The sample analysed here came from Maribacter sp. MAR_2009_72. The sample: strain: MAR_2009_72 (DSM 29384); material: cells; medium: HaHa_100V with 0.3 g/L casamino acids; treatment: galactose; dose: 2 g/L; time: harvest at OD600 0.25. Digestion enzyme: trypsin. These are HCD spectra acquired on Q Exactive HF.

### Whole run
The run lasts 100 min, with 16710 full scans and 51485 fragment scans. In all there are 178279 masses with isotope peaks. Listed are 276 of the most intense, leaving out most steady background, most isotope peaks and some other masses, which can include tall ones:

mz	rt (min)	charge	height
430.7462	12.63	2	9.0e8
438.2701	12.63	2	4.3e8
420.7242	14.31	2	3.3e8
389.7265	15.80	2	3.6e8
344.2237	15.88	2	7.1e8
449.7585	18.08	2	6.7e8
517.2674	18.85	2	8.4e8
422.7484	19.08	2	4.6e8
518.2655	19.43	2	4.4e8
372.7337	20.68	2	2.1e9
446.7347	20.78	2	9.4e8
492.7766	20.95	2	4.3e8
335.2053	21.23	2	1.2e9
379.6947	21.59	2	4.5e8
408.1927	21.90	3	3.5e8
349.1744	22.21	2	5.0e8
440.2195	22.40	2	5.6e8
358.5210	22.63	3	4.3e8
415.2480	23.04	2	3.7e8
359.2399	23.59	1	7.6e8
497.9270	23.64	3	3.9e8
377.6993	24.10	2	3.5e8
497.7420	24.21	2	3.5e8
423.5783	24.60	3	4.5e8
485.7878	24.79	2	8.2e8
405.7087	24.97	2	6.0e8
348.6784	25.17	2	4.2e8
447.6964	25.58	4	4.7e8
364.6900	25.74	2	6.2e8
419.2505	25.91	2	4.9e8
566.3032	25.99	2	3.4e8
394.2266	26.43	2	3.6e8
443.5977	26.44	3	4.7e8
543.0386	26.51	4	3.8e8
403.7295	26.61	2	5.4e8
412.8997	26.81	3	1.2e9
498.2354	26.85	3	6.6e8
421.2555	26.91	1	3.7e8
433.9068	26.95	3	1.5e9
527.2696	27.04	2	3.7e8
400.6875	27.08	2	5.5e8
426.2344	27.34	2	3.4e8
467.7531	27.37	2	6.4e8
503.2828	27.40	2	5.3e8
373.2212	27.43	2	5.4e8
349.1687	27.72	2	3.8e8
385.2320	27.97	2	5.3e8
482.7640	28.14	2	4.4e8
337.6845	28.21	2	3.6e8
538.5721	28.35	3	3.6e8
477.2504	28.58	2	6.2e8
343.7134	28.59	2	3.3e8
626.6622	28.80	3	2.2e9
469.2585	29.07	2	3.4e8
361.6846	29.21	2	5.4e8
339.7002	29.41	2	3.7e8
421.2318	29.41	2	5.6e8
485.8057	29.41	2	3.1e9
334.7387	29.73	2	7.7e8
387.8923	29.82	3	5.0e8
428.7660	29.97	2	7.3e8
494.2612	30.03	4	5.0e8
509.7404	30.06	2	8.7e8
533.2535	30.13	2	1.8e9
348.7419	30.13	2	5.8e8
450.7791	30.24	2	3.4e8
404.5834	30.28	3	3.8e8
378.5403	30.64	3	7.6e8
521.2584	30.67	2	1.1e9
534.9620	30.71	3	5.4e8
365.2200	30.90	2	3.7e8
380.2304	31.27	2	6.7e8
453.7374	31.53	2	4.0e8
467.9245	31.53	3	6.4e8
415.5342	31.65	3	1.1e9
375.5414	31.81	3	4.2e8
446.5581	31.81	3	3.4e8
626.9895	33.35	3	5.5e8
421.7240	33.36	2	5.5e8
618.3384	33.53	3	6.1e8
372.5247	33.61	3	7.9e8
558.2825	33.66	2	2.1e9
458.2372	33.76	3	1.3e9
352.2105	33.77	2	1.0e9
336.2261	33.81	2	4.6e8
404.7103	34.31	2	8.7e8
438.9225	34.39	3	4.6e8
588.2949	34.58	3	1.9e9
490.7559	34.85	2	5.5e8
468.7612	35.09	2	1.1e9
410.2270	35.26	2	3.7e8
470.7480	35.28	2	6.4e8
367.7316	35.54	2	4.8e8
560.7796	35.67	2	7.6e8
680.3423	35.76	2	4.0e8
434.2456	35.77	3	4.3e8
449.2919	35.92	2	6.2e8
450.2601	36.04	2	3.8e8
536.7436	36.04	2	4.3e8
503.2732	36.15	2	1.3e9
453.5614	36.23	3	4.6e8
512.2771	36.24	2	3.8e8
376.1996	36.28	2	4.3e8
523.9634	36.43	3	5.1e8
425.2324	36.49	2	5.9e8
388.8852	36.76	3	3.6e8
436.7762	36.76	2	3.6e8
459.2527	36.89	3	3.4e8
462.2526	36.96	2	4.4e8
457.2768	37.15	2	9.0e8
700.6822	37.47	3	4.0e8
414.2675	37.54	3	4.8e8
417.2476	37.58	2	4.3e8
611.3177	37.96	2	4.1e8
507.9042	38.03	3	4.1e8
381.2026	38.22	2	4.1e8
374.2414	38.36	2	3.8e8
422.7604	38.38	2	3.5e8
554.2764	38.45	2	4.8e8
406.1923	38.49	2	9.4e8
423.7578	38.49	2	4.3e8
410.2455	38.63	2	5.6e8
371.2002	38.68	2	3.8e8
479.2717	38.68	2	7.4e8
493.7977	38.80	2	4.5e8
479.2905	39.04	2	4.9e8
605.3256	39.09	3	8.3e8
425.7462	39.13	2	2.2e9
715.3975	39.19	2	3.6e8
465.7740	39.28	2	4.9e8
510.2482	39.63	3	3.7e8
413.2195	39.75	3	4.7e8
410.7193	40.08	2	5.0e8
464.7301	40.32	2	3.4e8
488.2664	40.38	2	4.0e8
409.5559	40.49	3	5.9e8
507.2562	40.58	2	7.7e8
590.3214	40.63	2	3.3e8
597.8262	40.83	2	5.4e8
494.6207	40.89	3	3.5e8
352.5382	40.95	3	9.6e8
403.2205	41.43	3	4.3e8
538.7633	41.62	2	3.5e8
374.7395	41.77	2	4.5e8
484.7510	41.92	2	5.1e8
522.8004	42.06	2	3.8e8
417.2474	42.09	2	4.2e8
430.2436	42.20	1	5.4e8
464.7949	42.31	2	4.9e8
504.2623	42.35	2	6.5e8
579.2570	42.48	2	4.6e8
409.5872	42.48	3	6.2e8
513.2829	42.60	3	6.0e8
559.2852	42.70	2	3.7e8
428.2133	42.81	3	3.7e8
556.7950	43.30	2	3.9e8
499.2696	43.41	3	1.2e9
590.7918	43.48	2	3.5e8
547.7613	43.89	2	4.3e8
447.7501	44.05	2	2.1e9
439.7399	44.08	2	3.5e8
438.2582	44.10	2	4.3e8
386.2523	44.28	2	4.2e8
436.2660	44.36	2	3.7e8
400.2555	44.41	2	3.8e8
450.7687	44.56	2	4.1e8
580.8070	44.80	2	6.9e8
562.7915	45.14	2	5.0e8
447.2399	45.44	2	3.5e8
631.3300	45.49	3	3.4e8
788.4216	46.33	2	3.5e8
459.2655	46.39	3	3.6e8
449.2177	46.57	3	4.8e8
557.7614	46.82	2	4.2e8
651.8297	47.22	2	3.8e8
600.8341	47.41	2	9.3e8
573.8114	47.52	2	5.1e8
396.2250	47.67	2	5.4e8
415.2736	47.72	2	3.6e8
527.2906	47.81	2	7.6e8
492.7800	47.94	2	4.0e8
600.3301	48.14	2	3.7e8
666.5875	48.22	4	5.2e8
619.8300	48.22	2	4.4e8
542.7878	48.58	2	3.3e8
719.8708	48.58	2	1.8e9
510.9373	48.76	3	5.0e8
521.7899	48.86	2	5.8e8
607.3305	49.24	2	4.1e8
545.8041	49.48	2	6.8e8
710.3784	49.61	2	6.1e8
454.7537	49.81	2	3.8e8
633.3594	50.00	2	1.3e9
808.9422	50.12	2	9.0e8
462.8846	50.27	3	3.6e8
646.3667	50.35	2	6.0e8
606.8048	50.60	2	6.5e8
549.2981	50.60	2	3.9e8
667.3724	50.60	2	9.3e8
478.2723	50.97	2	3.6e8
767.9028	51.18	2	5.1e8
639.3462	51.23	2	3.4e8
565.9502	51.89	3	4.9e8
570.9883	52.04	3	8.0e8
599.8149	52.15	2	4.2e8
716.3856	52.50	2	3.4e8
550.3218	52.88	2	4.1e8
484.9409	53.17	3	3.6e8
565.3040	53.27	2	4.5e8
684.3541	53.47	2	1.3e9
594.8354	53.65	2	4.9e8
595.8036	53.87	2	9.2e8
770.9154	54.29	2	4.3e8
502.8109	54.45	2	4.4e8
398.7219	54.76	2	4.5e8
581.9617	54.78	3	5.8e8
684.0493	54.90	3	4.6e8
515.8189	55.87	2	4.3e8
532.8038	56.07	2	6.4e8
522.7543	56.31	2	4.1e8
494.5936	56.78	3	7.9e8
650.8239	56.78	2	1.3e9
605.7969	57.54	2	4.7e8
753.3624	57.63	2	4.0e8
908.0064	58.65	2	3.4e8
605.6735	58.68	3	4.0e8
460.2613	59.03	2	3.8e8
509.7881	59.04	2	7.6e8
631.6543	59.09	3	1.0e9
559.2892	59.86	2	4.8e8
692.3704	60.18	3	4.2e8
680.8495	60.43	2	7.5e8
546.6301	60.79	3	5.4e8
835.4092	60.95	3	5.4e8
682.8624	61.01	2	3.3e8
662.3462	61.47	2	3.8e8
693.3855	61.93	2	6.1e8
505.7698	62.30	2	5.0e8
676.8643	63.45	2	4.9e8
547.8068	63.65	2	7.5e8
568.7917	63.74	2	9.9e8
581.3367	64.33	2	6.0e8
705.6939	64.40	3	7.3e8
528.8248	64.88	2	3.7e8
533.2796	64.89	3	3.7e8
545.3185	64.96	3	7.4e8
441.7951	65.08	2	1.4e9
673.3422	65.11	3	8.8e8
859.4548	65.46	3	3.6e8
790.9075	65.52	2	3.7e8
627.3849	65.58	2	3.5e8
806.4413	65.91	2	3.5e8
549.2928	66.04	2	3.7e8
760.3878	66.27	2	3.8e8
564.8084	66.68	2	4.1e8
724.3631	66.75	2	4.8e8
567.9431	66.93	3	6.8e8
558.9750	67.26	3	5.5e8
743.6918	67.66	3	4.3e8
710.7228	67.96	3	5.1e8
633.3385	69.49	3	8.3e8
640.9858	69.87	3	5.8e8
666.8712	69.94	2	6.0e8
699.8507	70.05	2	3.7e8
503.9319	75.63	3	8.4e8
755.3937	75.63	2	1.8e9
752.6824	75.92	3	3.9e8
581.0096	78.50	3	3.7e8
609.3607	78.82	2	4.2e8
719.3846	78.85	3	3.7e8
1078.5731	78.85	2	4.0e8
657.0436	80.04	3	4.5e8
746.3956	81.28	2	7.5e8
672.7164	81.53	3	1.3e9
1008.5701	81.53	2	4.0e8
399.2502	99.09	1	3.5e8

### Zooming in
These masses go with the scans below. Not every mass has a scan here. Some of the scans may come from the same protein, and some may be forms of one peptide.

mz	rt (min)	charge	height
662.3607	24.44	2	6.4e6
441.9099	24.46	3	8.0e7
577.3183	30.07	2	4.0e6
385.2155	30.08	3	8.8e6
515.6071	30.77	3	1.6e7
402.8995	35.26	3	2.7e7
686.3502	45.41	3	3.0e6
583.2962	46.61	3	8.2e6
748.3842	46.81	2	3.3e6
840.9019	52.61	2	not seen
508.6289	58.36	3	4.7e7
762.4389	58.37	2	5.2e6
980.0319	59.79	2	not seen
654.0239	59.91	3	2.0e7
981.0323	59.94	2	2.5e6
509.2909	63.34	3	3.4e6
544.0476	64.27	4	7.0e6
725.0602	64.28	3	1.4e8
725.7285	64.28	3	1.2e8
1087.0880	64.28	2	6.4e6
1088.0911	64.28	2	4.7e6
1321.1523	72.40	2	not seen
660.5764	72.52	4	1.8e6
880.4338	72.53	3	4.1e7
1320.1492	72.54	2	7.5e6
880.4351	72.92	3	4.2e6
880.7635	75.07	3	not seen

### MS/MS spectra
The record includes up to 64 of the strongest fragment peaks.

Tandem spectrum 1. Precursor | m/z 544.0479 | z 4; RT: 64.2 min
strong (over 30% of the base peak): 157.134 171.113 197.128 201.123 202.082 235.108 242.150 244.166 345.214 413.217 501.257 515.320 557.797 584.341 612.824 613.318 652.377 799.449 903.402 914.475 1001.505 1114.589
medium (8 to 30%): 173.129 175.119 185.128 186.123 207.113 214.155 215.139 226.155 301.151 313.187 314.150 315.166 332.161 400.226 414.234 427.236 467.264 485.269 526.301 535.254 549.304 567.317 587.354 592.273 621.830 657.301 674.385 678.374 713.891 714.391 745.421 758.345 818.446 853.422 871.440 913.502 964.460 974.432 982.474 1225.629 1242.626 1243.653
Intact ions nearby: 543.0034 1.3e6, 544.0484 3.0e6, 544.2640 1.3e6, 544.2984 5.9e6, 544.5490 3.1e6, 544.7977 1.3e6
Interpretation: AVLSNVYAIQLSDFHGITPK (0.99)
Fragment annotation: 157.134 internal AI-CO; 171.113 b2; 173.129 internal LS-CO; 185.128 internal AI; 197.128 internal IT-H2O; 201.123 internal LS; 202.082 internal SN; 207.113 internal YA-CO; 214.155 internal IQ-CO; 215.139 internal IT; 226.155 y2-H2O; 235.108 internal YA; 242.150 internal IQ; 244.166 y2; 301.151 internal SNV; 313.187 internal AIQ; 315.166 internal LSN; 345.214 y3; 400.226 y7 2+; 414.234 internal VLSN; 467.264 b5-H2O; 485.269 b5; 501.257 y9 2+; 515.320 y5; 557.797 y10 2+; 567.317 b6-NH3; 584.341 b6; 612.824 y11-H2O 2+; 613.318 y11-NH3 2+; 621.830 y11 2+; 652.377 y6; 678.374 y12 2+; 713.891 y13 2+; 714.391 y13 2+ M+1; 799.449 y7; 818.446 b8; 914.475 y8; 1001.505 y9; 1114.589 y10; 1225.629 y11-NH3

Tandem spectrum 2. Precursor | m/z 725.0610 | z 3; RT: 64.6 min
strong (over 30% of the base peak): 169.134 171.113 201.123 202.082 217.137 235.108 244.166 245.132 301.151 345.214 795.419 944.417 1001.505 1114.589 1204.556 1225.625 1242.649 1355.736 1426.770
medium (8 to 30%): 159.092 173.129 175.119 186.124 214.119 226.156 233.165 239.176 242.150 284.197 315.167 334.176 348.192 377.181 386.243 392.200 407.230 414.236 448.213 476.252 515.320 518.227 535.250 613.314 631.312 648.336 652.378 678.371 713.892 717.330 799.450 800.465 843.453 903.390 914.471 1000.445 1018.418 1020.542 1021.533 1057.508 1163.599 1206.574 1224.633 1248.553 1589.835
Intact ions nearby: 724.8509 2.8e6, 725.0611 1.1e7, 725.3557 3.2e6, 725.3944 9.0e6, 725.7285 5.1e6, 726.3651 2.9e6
The same neutral mass as scan 1, in a different charge state and at about the same time. Shared peaks include that scan's y5, y6, y7, y8, y9, y10, y12 2+ and y13 2+.
Interpretation: AVLSNVYAIQLSDFHGITPK (0.99)
Fragment annotation: 171.113 b2; 173.129 internal LS-CO; 186.124 internal NV-CO; 201.123 internal LS; 202.082 internal SN; 214.119 internal NV; 226.156 y2-H2O; 235.108 internal YA; 242.150 internal IQ; 244.166 y2; 284.197 b3; 301.151 internal SNV; 315.167 internal LSN; 334.176 internal VYA; 345.214 y3; 348.192 internal YAI; 377.181 internal NVY; 414.236 internal VLSN; 476.252 internal YAIQ; 515.320 y5; 613.314 y11-NH3 2+; 652.378 y6; 678.371 y12 2+; 713.892 y13 2+; 795.419 y14 2+; 799.450 y7; 914.471 y8; 1001.505 y9; 1114.589 y10; 1224.633 y11-H2O; 1225.625 y11-NH3; 1242.649 y11; 1355.736 y12; 1426.770 y13; 1589.835 y14

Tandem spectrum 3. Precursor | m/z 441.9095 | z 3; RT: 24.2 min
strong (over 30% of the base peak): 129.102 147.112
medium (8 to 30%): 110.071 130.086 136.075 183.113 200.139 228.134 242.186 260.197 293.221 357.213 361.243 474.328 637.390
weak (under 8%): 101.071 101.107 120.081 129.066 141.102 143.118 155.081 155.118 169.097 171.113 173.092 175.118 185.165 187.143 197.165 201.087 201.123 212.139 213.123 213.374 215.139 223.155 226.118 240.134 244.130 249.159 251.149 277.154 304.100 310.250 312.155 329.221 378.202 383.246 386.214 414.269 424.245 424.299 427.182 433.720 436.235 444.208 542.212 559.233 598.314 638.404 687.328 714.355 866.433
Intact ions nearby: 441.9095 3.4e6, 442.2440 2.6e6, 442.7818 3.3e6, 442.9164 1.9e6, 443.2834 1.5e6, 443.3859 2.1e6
Interpretation: KAEDDKYITIK (0.99)
Fragment annotation: 101.107 a1; 129.102 y1-H2O; 130.086 y1-NH3; 136.075 immonium Y; 147.112 y1; 183.113 b2-NH3; 200.139 b2; 242.186 y2-H2O; 260.197 y2; 312.155 b3-NH3; 361.243 y3; 378.202 internal YIT; 383.246 y6 2+; 427.182 b4-NH3; 436.235 parent-NH3 3+; 444.208 b4; 474.328 y4; 542.212 b5-NH3; 559.233 b5; 598.314 y10 2+; 637.390 y5; 687.328 b6

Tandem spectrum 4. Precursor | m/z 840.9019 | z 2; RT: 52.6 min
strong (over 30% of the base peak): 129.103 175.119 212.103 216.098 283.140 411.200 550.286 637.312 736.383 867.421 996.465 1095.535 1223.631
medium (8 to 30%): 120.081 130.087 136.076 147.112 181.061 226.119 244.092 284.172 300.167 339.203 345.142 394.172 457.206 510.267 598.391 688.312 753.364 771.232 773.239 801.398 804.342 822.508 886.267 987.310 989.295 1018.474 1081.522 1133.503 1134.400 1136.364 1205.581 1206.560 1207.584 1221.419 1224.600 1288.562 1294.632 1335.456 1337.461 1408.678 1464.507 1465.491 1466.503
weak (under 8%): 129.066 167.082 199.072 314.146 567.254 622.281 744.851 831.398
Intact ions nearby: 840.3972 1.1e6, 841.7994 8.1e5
Interpretation: SSPNAQVEMVSPMFR via the M+1 peak (0.98)
Fragment annotation: 120.081 immonium F; 175.119 y1; 283.140 internal PNA; 314.146 internal NAQ; 411.200 internal PNAQ; 457.206 b5; 510.267 internal PNAQV; 550.286 y4; 567.254 b6-H2O; 637.312 y5; 736.383 y6; 744.851 y13-NH3 2+; 753.364 y13 2+; 831.398 parent-H2O 2+; 867.421 y7; 996.465 y8; 1095.535 y9; 1205.581 y10-H2O; 1206.560 y10-NH3; 1294.632 y11; 1408.678 y12

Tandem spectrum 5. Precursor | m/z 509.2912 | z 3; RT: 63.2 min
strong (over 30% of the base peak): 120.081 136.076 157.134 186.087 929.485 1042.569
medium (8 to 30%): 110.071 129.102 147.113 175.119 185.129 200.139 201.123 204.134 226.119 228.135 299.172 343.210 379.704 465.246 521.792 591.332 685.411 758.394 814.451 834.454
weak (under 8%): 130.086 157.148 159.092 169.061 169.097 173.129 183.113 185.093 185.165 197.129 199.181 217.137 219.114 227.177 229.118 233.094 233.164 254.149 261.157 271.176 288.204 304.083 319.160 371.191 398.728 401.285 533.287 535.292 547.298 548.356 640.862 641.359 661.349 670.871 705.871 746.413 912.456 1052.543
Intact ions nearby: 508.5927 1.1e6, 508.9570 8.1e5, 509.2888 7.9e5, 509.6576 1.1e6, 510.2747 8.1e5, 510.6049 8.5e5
Interpretation: AIANILN(deam)EHFIIR via the M+1 peak (0.90)
Fragment annotation: 110.071 immonium H; 120.081 immonium F; 157.134 a2; 175.119 y1; 185.129 b2; 186.087 internal AN; 199.181 internal IL-CO; 200.139 internal NI-CO; 201.123 internal LN(deam)-CO; 227.177 internal IL; 228.135 internal NI; 229.118 internal LN(deam); 271.176 y2-NH3; 288.204 y2; 299.172 internal IAN; 343.210 y5 2+; 398.728 y6-H2O 2+; 401.285 y3; 465.246 y7 2+; 521.792 y8 2+; 548.356 y4; 670.871 y11 2+; 685.411 y5; 814.451 y6; 912.456 y7-NH3; 929.485 y7; 1042.569 y8

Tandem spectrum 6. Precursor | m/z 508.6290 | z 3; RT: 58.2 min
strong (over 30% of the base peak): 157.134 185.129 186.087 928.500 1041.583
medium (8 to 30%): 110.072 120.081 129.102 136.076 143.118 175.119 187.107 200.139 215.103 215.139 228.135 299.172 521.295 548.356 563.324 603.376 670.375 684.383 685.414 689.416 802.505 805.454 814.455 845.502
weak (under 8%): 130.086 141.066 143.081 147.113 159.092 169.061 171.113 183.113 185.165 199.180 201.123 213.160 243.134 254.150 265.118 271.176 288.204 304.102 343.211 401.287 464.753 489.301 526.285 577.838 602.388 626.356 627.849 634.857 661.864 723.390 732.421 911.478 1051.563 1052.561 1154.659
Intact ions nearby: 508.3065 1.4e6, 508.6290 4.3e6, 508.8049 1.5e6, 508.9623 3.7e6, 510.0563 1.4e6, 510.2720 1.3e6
Interpretation: AIANILNEHFIIR (0.99)
Fragment annotation: 110.072 immonium H; 120.081 immonium F; 157.134 a2; 175.119 y1; 185.129 b2; 186.087 internal AN; 200.139 internal NI-CO; 228.135 internal NI; 271.176 y2-NH3; 288.204 y2; 299.172 internal IAN; 343.211 y5 2+; 401.287 y3; 464.753 y7 2+; 521.295 y8 2+; 548.356 y4; 577.838 y9 2+; 634.857 y10 2+; 661.864 y11-NH3 2+; 670.375 y11 2+; 685.414 y5; 814.455 y6; 911.478 y7-NH3; 928.500 y7; 1041.583 y8; 1154.659 y9
Likely interfering peptide: DVISLAGITK (2+), giving 147.113 y1; 215.103 b2; 489.301 y5; 602.388 y6; 689.416 y7; 802.505 y8

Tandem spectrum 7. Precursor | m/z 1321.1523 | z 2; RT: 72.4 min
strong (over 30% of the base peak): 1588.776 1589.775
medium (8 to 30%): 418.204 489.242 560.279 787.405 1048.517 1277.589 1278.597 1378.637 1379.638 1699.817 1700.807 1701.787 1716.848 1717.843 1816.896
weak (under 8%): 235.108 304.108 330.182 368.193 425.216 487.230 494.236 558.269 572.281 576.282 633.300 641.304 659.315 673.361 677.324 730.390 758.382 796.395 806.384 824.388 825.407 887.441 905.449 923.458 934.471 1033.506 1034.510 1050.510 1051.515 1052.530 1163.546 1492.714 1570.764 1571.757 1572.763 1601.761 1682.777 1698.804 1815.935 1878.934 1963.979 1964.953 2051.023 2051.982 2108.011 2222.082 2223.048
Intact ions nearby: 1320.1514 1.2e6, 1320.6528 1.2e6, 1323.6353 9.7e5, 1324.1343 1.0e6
Interpretation: FSLAGGGSFVQPLTNDNFGGLAAGGER via the M+2 peak (0.99)
Fragment annotation: 235.108 b2; 330.182 b3-H2O; 418.204 y4; 489.242 y5; 560.279 y6; 572.281 b7-H2O; 659.315 b8-H2O; 673.361 y7; 677.324 b8; 730.390 y8; 787.405 y9; 796.395 a9; 806.384 b9-H2O; 824.388 b9; 905.449 b10-H2O; 923.458 b10; 934.471 y10; 1033.506 b11-H2O; 1034.510 b11-H2O M+1; 1048.517 y11; 1051.515 b11; 1163.546 y12; 1277.589 y13; 1278.597 y13 M+1; 1378.637 y14; 1379.638 y14 M+1; 1570.764 y16-H2O; 1571.757 y16-NH3; 1572.763 y16-NH3 M+1; 1588.776 y16; 1589.775 y16 M+1; 1698.804 y17-H2O; 1699.817 y17-NH3; 1700.807 y17-NH3 M+1; 1716.848 y17; 1717.843 y17 M+1; 2222.082 b23

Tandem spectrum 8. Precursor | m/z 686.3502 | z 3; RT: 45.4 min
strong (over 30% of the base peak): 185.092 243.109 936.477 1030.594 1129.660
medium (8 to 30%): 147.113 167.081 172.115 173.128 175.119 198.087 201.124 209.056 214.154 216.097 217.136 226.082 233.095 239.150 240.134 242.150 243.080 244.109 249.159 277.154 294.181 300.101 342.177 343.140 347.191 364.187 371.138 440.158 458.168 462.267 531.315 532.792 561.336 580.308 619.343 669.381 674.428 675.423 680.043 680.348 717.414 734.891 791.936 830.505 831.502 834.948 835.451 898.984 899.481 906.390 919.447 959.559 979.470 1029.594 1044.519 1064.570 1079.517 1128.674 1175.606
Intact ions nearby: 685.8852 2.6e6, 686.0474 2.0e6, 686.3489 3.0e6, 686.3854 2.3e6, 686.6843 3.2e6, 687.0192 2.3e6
Interpretation: EMGASLYLQKPSSYNQLK (0.90)
Fragment annotation: 147.113 y1; 198.087 internal GAS-H2O; 216.097 internal GAS; 233.095 a2; 243.080 b2-H2O; 300.101 b3-H2O; 364.187 internal SLY; 371.138 b4-H2O; 458.168 b5-H2O; 532.792 y9 2+; 680.348 parent-H2O 3+; 734.891 y12 2+; 834.948 y14 2+; 835.451 y14 2+ M+1; 898.984 y16 2+; 899.481 y16 2+ M+1; 919.447 y8-NH3; 936.477 y8; 1064.570 y9; 1175.606 y10-NH3
Likely interfering peptide: NQVAQLSVAIAEK (2+), giving 243.109 b2; 342.177 b3; 347.191 y3; 531.315 y5; 717.414 y7; 1029.594 y10

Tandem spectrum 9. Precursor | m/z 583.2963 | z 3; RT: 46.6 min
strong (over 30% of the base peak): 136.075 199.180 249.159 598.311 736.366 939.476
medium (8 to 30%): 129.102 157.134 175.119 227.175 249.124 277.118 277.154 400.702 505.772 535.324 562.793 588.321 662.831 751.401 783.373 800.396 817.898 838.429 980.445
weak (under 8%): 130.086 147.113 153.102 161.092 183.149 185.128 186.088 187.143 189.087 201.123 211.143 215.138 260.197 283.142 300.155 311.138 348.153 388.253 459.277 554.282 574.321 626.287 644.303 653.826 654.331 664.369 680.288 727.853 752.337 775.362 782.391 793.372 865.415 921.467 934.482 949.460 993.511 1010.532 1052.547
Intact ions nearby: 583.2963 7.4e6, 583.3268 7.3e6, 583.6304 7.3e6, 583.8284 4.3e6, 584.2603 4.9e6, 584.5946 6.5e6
Interpretation: LYFEANPIPDEQRR (0.99)
Fragment annotation: 136.075 immonium Y; 175.119 y1; 183.149 internal PI-CO; 186.088 internal AN; 211.143 internal PI; 249.124 internal FE-CO; 249.159 a2; 277.118 internal FE; 277.154 b2; 283.142 internal YF-CO; 311.138 internal YF; 348.153 internal FEA; 400.702 y6 2+; 459.277 y3; 505.772 y8 2+; 554.282 y9-NH3 2+; 562.793 y9 2+; 588.321 y4; 598.311 y10 2+; 626.287 internal PDEQR; 653.826 y11-H2O 2+; 654.331 y11-H2O 2+ M+1; 662.831 y11 2+; 727.853 y12-NH3 2+; 736.366 y12 2+; 782.391 y6-H2O; 783.373 y6-NH3; 800.396 y6; 817.898 y13 2+; 993.511 y8-NH3; 1010.532 y8
Likely interfering peptide: LITSSEFQLK (2+), giving 147.113 y1; 227.175 b2; 260.197 y2; 388.253 y3; 535.324 y4; 664.369 y5; 751.401 y6; 838.429 y7; 939.476 y8

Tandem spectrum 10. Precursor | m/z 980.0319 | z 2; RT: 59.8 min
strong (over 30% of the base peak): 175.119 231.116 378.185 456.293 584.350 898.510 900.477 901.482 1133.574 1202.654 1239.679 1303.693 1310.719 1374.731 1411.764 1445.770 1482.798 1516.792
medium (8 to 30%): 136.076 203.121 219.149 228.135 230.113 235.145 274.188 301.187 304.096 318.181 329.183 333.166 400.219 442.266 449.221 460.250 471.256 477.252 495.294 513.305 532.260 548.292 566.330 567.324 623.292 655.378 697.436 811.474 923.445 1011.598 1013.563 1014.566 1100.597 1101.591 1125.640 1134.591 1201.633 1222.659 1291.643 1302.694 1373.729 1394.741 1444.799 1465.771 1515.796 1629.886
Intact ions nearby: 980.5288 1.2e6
Interpretation: VMFVATANNLSNIQPALR (0.99)
Fragment annotation: 175.119 y1; 203.121 a2; 228.135 internal NL; 231.116 b2; 318.181 internal FVA; 378.185 b3; 449.221 internal MFVA; 456.293 y4; 477.252 b4; 548.292 b5; 567.324 y5-NH3; 584.350 y5; 697.436 y6; 811.474 y7; 898.510 y8; 1011.598 y9; 1125.640 y10; 1222.659 y11-NH3; 1239.679 y11; 1310.719 y12; 1394.741 y13-NH3; 1411.764 y13; 1465.771 y14-NH3; 1482.798 y14
Likely interfering peptide: TGAVLAAATTSLPETIGEVR (2+), giving 230.113 b3; 274.188 y2; 329.183 b4; 442.266 b5; 460.250 y4; 513.305 b6; 655.378 b8; 900.477 y8; 1013.563 y9; 1100.597 y10; 1302.694 y12; 1373.729 y13; 1515.796 y15

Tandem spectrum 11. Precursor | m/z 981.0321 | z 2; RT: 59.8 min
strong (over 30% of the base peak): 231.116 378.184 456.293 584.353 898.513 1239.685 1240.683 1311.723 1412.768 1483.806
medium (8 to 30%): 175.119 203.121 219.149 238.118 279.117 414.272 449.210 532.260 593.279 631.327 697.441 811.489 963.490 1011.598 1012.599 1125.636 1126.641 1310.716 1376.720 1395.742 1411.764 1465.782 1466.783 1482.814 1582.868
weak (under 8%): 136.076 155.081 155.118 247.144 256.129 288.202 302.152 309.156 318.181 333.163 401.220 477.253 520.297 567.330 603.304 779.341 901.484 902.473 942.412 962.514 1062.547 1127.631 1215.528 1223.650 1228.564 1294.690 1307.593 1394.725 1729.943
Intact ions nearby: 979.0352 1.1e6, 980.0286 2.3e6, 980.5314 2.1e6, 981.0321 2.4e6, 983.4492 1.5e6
Interpretation: VMFVATANNLSNIQPALR via the M+2 peak (0.80); or VMFVATAN(deam)NLSNIQPALR via the M+1 peak (0.20)
The extra dalton could be deamidation or an isotope peak.
Fragment annotation for the first candidate: 175.119 y1; 203.121 a2; 219.149 internal FV-CO; 231.116 b2; 247.144 internal FV; 279.117 internal MF; 288.202 y2; 318.181 internal FVA; 378.184 b3; 456.293 y4; 477.253 b4; 567.330 y5-NH3; 584.353 y5; 631.327 b6-H2O; 697.441 y6; 898.513 y8; 1011.598 y9; 1012.599 y9 M+1; 1125.636 y10; 1126.641 y10 M+1; 1239.685 y11; 1240.683 y11 M+1; 1310.716 y12; 1311.723 y12 M+1; 1394.725 y13-NH3; 1411.764 y13; 1412.768 y13 M+1; 1465.782 y14-NH3; 1466.783 y14-NH3 M+1; 1482.814 y14; 1483.806 y14 M+1

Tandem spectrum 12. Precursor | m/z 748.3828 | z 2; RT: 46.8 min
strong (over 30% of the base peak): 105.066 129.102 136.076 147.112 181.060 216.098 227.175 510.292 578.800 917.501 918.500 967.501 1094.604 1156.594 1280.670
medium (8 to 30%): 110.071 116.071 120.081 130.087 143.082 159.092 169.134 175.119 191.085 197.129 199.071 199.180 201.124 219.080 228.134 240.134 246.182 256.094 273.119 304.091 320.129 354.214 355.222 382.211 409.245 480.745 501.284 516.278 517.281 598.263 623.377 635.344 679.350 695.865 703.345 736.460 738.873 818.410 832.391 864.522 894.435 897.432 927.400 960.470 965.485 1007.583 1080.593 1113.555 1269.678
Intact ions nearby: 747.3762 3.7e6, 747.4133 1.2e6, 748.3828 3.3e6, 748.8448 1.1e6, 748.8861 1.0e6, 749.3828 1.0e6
Interpretation: SQGESE(me)QLITYVK (0.85)
Fragment annotation: 129.102 y1-H2O; 130.087 y1-NH3; 136.076 immonium Y; 147.112 y1; 199.071 b2-NH3; 216.098 b2; 246.182 y2; 256.094 b3-NH3; 273.119 b3; 409.245 y3; 510.292 y4; 623.377 y5; 695.865 y12-H2O 2+; 736.460 y6; 864.522 y7; 1007.583 y8; 1094.604 y9; 1280.670 y11

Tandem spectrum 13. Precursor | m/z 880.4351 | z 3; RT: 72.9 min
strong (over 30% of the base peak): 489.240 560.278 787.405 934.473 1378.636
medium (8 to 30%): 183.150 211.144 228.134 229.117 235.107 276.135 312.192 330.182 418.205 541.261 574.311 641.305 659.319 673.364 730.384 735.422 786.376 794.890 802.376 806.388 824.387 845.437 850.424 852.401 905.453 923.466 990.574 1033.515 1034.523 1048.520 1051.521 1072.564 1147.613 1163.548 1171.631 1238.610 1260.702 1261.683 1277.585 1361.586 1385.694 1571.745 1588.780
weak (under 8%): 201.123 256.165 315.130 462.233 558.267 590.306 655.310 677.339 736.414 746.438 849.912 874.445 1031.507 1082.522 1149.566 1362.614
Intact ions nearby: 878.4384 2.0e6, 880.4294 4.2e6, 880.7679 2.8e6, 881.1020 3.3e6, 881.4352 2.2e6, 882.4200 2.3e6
Interpretation: FSLAGGGSFVQPLTNDNFGGLAAGGER (0.99)
Fragment annotation: 183.150 internal PL-CO; 201.123 internal SL; 211.144 internal PL; 228.134 internal VQ; 235.107 b2; 256.165 internal LAA; 312.192 internal PLT; 315.130 internal AGGE; 330.182 b3-H2O; 418.205 y4; 462.233 internal SFVQ; 489.240 y5; 541.261 internal PLTND; 560.278 y6; 659.319 b8-H2O; 673.364 y7; 730.384 y8; 786.376 y16-NH3 2+; 787.405 y9; 794.890 y16 2+; 806.388 b9-H2O; 824.387 b9; 849.912 y17-H2O 2+; 905.453 b10-H2O; 923.466 b10; 934.473 y10; 1033.515 b11-H2O; 1048.520 y11; 1051.521 b11; 1082.522 y22 2+; 1163.548 y12; 1277.585 y13; 1378.636 y14; 1571.745 y16-NH3; 1588.780 y16

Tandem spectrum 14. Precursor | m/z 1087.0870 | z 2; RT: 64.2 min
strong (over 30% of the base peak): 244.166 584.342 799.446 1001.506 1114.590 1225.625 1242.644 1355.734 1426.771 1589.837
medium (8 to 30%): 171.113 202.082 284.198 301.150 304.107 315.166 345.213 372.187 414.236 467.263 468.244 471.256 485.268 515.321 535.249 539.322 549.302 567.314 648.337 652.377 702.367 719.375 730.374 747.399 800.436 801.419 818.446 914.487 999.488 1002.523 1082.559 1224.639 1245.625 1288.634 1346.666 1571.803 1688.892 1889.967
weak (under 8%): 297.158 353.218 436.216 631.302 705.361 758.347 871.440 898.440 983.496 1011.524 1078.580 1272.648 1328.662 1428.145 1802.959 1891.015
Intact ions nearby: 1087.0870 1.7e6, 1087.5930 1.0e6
The same neutral mass as scan 2, at another charge and at about the same time. Recurring here: scan 2's y7, y8, y9, y10, y11, y12, y13 and y14.
Interpretation: AVLSNVYAIQLSDFHGITPK (0.99)
Fragment annotation: 171.113 b2; 202.082 internal SN; 244.166 y2; 284.198 b3; 297.158 internal LSN-H2O; 301.150 internal SNV; 315.166 internal LSN; 345.213 y3; 353.218 b4-H2O; 414.236 internal VLSN; 467.263 b5-H2O; 468.244 b5-NH3; 485.268 b5; 515.321 y5; 567.314 b6-NH3; 584.342 b6; 652.377 y6; 730.374 b7-NH3; 747.399 b7; 799.446 y7; 800.436 b8-H2O; 801.419 b8-NH3; 818.446 b8; 914.487 y8; 983.496 y9-H2O; 1001.506 y9; 1078.580 parent-NH3 2+; 1114.590 y10; 1224.639 y11-H2O; 1225.625 y11-NH3; 1242.644 y11; 1355.734 y12; 1426.771 y13; 1571.803 y14-H2O; 1589.837 y14; 1688.892 y15; 1802.959 y16; 1889.967 y17

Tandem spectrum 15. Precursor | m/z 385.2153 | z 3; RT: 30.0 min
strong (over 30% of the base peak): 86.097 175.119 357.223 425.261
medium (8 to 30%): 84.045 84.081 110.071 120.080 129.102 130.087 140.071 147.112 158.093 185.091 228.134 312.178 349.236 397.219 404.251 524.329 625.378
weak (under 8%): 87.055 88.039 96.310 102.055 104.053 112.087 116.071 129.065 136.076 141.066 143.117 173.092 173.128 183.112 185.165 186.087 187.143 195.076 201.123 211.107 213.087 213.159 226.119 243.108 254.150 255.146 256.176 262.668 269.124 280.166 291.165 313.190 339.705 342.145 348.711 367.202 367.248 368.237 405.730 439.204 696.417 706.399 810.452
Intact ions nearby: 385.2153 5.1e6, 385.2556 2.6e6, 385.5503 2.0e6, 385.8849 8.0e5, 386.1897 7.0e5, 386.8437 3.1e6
Interpretation: ETLNATVLHR (0.99)
Fragment annotation: 84.045 immonium E-H2O; 86.097 immonium L/I; 87.055 immonium N; 102.055 a1; 110.071 immonium H; 112.087 immonium R-NH3; 158.093 y1-NH3; 173.092 internal AT; 173.128 internal TV-CO; 175.119 y1; 183.112 internal TV-H2O; 185.165 internal VL-CO; 186.087 internal NA; 201.123 internal TV; 213.087 b2-H2O; 213.159 internal VL; 228.134 internal LN; 262.668 y4 2+; 312.178 y2; 313.190 y5 2+; 339.705 y6-H2O 2+; 348.711 y6 2+; 397.219 y7-NH3 2+; 405.730 y7 2+; 425.261 y3; 524.329 y4; 625.378 y5; 696.417 y6; 810.452 y7

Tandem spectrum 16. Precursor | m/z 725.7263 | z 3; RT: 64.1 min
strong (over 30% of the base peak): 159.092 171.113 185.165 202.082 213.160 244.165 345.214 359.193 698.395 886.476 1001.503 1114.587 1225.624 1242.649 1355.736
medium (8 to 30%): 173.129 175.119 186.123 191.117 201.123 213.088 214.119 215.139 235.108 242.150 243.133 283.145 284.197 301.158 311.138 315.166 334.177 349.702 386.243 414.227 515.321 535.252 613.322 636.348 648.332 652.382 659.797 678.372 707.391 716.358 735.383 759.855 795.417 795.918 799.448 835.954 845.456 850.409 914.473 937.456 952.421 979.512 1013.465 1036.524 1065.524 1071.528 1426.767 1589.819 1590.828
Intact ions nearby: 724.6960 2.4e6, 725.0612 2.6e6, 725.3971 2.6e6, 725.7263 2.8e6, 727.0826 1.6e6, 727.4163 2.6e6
Interpretation: AVLSNVYAIQLSDFHGITPK via the M+2 peak (0.85); or AVLSN(deam)VYAIQLSDFHGITPK via the M+1 peak (0.15)
The extra dalton could be deamidation or an isotope peak.
Fragment annotation for the first candidate: 171.113 b2; 244.165 y2; 284.197 b3; 315.166 internal LSN; 334.177 internal VYA; 345.214 y3; 515.321 y5; 613.322 y11-NH3 2+; 652.382 y6; 678.372 y12 2+; 795.417 y14 2+; 795.918 y14 2+ M+1; 799.448 y7; 835.954 y15-H2O 2+; 914.473 y8; 1001.503 y9; 1114.587 y10; 1225.624 y11-NH3; 1242.649 y11; 1355.736 y12; 1426.767 y13; 1589.819 y14; 1590.828 y14 M+1

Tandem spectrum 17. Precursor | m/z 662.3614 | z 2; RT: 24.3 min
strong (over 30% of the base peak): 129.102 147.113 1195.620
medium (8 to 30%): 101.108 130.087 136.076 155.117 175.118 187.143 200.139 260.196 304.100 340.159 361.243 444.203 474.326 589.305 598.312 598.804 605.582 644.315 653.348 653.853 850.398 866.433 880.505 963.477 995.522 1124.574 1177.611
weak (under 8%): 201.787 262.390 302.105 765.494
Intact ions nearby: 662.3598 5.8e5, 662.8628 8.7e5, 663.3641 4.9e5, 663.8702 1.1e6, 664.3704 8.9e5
The same neutral mass as scan 3, at another charge and at about the same time. Shared peaks include that scan's b2, b4, y1, y2, y3, y4 and y10 2+.
Interpretation: KAEDDKYITIK (0.99)
Fragment annotation: 101.108 a1; 129.102 y1-H2O; 130.087 y1-NH3; 136.076 immonium Y; 147.113 y1; 200.139 b2; 260.196 y2; 361.243 y3; 444.203 b4; 474.326 y4; 589.305 b10 2+; 598.312 y10 2+; 653.348 parent-H2O 2+; 653.853 parent-NH3 2+; 765.494 y6; 850.398 b7; 880.505 y7; 963.477 b8; 995.522 y8; 1124.574 y9; 1177.611 b10; 1195.620 y10

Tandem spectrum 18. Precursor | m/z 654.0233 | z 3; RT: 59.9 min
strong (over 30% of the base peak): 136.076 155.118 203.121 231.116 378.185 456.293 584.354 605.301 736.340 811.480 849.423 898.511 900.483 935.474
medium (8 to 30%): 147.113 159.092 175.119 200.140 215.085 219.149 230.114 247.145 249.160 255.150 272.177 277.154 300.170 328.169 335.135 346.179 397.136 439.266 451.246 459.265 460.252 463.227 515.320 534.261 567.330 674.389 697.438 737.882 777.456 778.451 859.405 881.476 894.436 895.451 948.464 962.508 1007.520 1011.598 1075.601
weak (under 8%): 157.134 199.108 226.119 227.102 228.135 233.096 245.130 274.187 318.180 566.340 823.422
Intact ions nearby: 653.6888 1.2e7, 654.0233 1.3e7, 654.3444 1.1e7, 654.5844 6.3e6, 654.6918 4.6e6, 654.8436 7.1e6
Interpretation: VMFVATANNLSNIQPALR via the M+1 peak (0.99)
Fragment annotation: 175.119 y1; 203.121 a2; 231.116 b2; 318.180 internal FVA; 378.185 b3; 439.266 y4-NH3; 456.293 y4; 567.330 y5-NH3; 584.354 y5; 697.438 y6; 811.480 y7; 881.476 y8-NH3; 898.511 y8; 948.464 b9; 1011.598 y9

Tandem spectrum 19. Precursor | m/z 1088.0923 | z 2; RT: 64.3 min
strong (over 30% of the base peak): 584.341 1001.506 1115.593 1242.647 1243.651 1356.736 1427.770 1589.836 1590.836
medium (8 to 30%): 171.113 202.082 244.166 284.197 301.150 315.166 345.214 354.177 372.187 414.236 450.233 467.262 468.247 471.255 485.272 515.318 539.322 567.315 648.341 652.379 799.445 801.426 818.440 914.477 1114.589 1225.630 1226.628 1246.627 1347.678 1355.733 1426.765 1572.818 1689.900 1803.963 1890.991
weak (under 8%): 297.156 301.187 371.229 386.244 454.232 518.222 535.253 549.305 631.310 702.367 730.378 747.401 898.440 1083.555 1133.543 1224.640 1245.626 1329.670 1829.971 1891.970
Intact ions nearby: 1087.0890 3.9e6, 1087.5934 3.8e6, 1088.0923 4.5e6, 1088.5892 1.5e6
Interpretation: AVLSNVYAIQLSDFHGITPK via the M+2 peak (0.99)
Fragment annotation: 171.113 b2; 202.082 internal SN; 244.166 y2; 284.197 b3; 297.156 internal LSN-H2O; 301.150 internal SNV; 315.166 internal LSN; 345.214 y3; 371.229 b4; 414.236 internal VLSN; 467.262 b5-H2O; 468.247 b5-NH3; 485.272 b5; 515.318 y5; 567.315 b6-NH3; 584.341 b6; 652.379 y6; 730.378 b7-NH3; 747.401 b7; 799.445 y7; 818.440 b8; 914.477 y8; 1001.506 y9; 1114.589 y10; 1115.593 y10 M+1; 1224.640 y11-H2O; 1225.630 y11-NH3; 1226.628 y11-NH3 M+1; 1242.647 y11; 1243.651 y11 M+1; 1355.733 y12; 1356.736 y12 M+1; 1426.765 y13; 1427.770 y13 M+1; 1572.818 y14-NH3; 1589.836 y14; 1590.836 y14 M+1

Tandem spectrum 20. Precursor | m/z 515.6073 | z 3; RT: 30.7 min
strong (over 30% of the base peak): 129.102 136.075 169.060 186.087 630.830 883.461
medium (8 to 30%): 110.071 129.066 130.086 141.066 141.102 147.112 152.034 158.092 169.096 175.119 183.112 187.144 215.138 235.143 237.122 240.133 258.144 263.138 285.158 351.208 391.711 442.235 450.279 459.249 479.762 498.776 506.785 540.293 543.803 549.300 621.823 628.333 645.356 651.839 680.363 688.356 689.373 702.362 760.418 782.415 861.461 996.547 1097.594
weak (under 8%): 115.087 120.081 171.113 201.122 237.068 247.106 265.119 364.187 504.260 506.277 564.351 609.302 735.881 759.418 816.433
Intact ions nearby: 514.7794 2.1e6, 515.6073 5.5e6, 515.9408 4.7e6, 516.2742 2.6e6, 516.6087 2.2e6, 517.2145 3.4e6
Interpretation: no confident match

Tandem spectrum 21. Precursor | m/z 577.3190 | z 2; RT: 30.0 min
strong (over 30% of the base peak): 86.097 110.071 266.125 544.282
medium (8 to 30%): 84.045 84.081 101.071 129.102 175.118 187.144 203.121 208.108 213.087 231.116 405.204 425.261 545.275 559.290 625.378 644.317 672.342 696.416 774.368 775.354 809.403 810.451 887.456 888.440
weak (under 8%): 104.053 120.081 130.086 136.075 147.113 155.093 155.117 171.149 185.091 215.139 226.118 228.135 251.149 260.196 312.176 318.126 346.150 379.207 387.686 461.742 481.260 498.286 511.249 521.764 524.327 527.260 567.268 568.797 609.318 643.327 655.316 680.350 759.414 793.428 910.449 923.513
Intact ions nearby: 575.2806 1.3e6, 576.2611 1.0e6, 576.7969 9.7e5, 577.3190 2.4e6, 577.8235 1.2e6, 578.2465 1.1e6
Same neutral mass as scan 15, in a different charge state and at about the same time. Recurring here: scan 15's y1, y2, y3, y4, y5, y6 and y7.
Interpretation: ETLNATVLHR (0.99)
Fragment annotation: 84.045 immonium E-H2O; 86.097 immonium L/I; 110.071 immonium H; 175.118 y1; 213.087 b2-H2O; 312.176 y2; 425.261 y3; 481.260 b9-H2O 2+; 511.249 b5-H2O; 524.327 y4; 568.797 parent-NH3 2+; 625.378 y5; 696.416 y6; 793.428 y7-NH3; 810.451 y7

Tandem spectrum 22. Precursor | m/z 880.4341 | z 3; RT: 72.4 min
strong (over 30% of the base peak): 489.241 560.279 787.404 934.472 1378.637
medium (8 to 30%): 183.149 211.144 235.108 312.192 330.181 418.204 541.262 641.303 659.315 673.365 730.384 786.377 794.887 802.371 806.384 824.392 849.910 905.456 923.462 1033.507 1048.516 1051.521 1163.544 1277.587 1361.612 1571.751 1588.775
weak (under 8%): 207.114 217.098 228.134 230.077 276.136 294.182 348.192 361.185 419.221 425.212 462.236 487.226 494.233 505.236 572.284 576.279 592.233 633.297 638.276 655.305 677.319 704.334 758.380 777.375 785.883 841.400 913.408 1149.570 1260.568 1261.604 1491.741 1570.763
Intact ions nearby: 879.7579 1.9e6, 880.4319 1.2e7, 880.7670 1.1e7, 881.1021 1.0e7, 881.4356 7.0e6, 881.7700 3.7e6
Same precursor as scan 13. Recurring here: that scan's y9, y10, y11, y12, y13, y14, y16 and y16 2+.
Interpretation: FSLAGGGSFVQPLTNDNFGGLAAGGER (0.99)
Fragment annotation: 183.149 internal PL-CO; 207.114 a2; 211.144 internal PL; 217.098 b2-H2O; 228.134 internal VQ; 230.077 internal ND; 235.108 b2; 294.182 internal PLT-H2O; 312.192 internal PLT; 330.181 b3-H2O; 348.192 b3; 361.185 y3; 418.204 y4; 462.236 internal SFVQ; 489.241 y5; 541.262 internal PLTND; 560.279 y6; 572.284 b7-H2O; 655.305 internal PLTNDN; 659.315 b8-H2O; 673.365 y7; 677.319 b8; 730.384 y8; 785.883 y16-H2O 2+; 786.377 y16-NH3 2+; 787.404 y9; 794.887 y16 2+; 806.384 b9-H2O; 824.392 b9; 849.910 y17-H2O 2+; 905.456 b10-H2O; 923.462 b10; 934.472 y10; 1033.507 b11-H2O; 1048.516 y11; 1051.521 b11; 1163.544 y12; 1260.568 y13-NH3; 1277.587 y13; 1361.612 y14-NH3; 1378.637 y14; 1570.763 y16-H2O; 1571.751 y16-NH3; 1588.775 y16

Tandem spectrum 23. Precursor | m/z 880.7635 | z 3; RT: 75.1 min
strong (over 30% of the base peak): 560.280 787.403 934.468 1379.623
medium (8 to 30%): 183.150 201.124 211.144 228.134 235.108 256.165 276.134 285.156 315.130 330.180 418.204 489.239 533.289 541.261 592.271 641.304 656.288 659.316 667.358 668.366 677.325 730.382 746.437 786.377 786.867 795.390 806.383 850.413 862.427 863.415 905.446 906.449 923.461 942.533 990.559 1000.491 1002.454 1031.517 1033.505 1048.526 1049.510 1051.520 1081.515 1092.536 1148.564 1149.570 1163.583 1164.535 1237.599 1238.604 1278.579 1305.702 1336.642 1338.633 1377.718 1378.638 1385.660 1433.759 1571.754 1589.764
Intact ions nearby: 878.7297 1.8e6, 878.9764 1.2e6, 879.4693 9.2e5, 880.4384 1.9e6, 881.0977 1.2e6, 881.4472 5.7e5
Against scan 13, the neutral mass is about 0.99 Da heavier. Shared peaks include scan 13's b10, b11, y4, y5, y6, y8, y9 and y10. Shifted by that mass: scan 13's y11 to 1049.510, y12 to 1164.535, y13 to 1278.579, y14 to 1379.623, y16 to 1589.764.
Interpretation: FSLAGGGSFVQPLTNDN(deam)FGGLAAGGER (0.95)
Fragment annotation: 183.150 internal PL-CO; 201.124 internal SL; 211.144 internal PL; 228.134 internal VQ; 235.108 b2; 256.165 internal LAA; 315.130 internal AGGE; 330.180 b3-H2O; 418.204 y4; 489.239 y5; 541.261 internal PLTND; 560.280 y6; 656.288 internal PLTNDN(deam); 659.316 b8-H2O; 677.325 b8; 730.382 y8; 786.377 y16-H2O 2+; 786.867 y16-NH3 2+; 787.403 y9; 795.390 y16 2+; 806.383 b9-H2O; 850.413 y17-H2O 2+; 905.446 b10-H2O; 923.461 b10; 934.468 y10; 1033.505 b11-H2O; 1049.510 y11; 1051.520 b11; 1148.564 b12; 1164.535 y12; 1238.604 y26-NH3 2+; 1278.579 y13; 1379.623 y14; 1571.754 y16-H2O; 1589.764 y16

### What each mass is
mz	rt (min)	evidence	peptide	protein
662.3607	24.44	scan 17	KAEDDKYITIK	-
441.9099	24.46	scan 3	KAEDDKYITIK	-
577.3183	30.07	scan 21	ETLNATVLHR	-
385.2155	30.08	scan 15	ETLNATVLHR	-
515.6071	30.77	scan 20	unassigned	-
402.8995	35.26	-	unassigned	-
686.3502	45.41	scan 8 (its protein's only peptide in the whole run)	EMGASLYLQKPSSYNQLK	Response regulator receiver domain-containing protein (A0ABY0TYN6) (rests on one peptide)
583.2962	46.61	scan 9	LYFEANPIPDEQRR	-
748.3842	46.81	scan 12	SQGESE(me)QLITYVK	-
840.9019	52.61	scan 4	SSPNAQVEMVSPMFR via the M+1 peak	-
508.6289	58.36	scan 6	AIANILNEHFIIR	-
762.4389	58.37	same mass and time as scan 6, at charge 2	AIANILNEHFIIR	-
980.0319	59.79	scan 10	VMFVATANNLSNIQPALR	-
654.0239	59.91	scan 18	VMFVATANNLSNIQPALR via the M+1 peak	-
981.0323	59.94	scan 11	VMFVATANNLSNIQPALR via the M+2 peak (uncertain)	-
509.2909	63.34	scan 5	AIANILN(deam)EHFIIR via the M+1 peak	-
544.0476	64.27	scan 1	AVLSNVYAIQLSDFHGITPK	-
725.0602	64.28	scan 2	AVLSNVYAIQLSDFHGITPK	-
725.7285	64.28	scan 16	AVLSNVYAIQLSDFHGITPK via the M+2 peak	-
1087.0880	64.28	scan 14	AVLSNVYAIQLSDFHGITPK	-
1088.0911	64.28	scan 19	AVLSNVYAIQLSDFHGITPK via the M+2 peak	-
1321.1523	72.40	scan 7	FSLAGGGSFVQPLTNDNFGGLAAGGER via the M+2 peak	-
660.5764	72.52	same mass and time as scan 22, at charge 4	FSLAGGGSFVQPLTNDNFGGLAAGGER	-
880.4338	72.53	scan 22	FSLAGGGSFVQPLTNDNFGGLAAGGER	-
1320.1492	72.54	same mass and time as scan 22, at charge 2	FSLAGGGSFVQPLTNDNFGGLAAGGER	-
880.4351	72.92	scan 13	FSLAGGGSFVQPLTNDNFGGLAAGGER	-
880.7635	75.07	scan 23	FSLAGGGSFVQPLTNDN(deam)FGGLAAGGER	-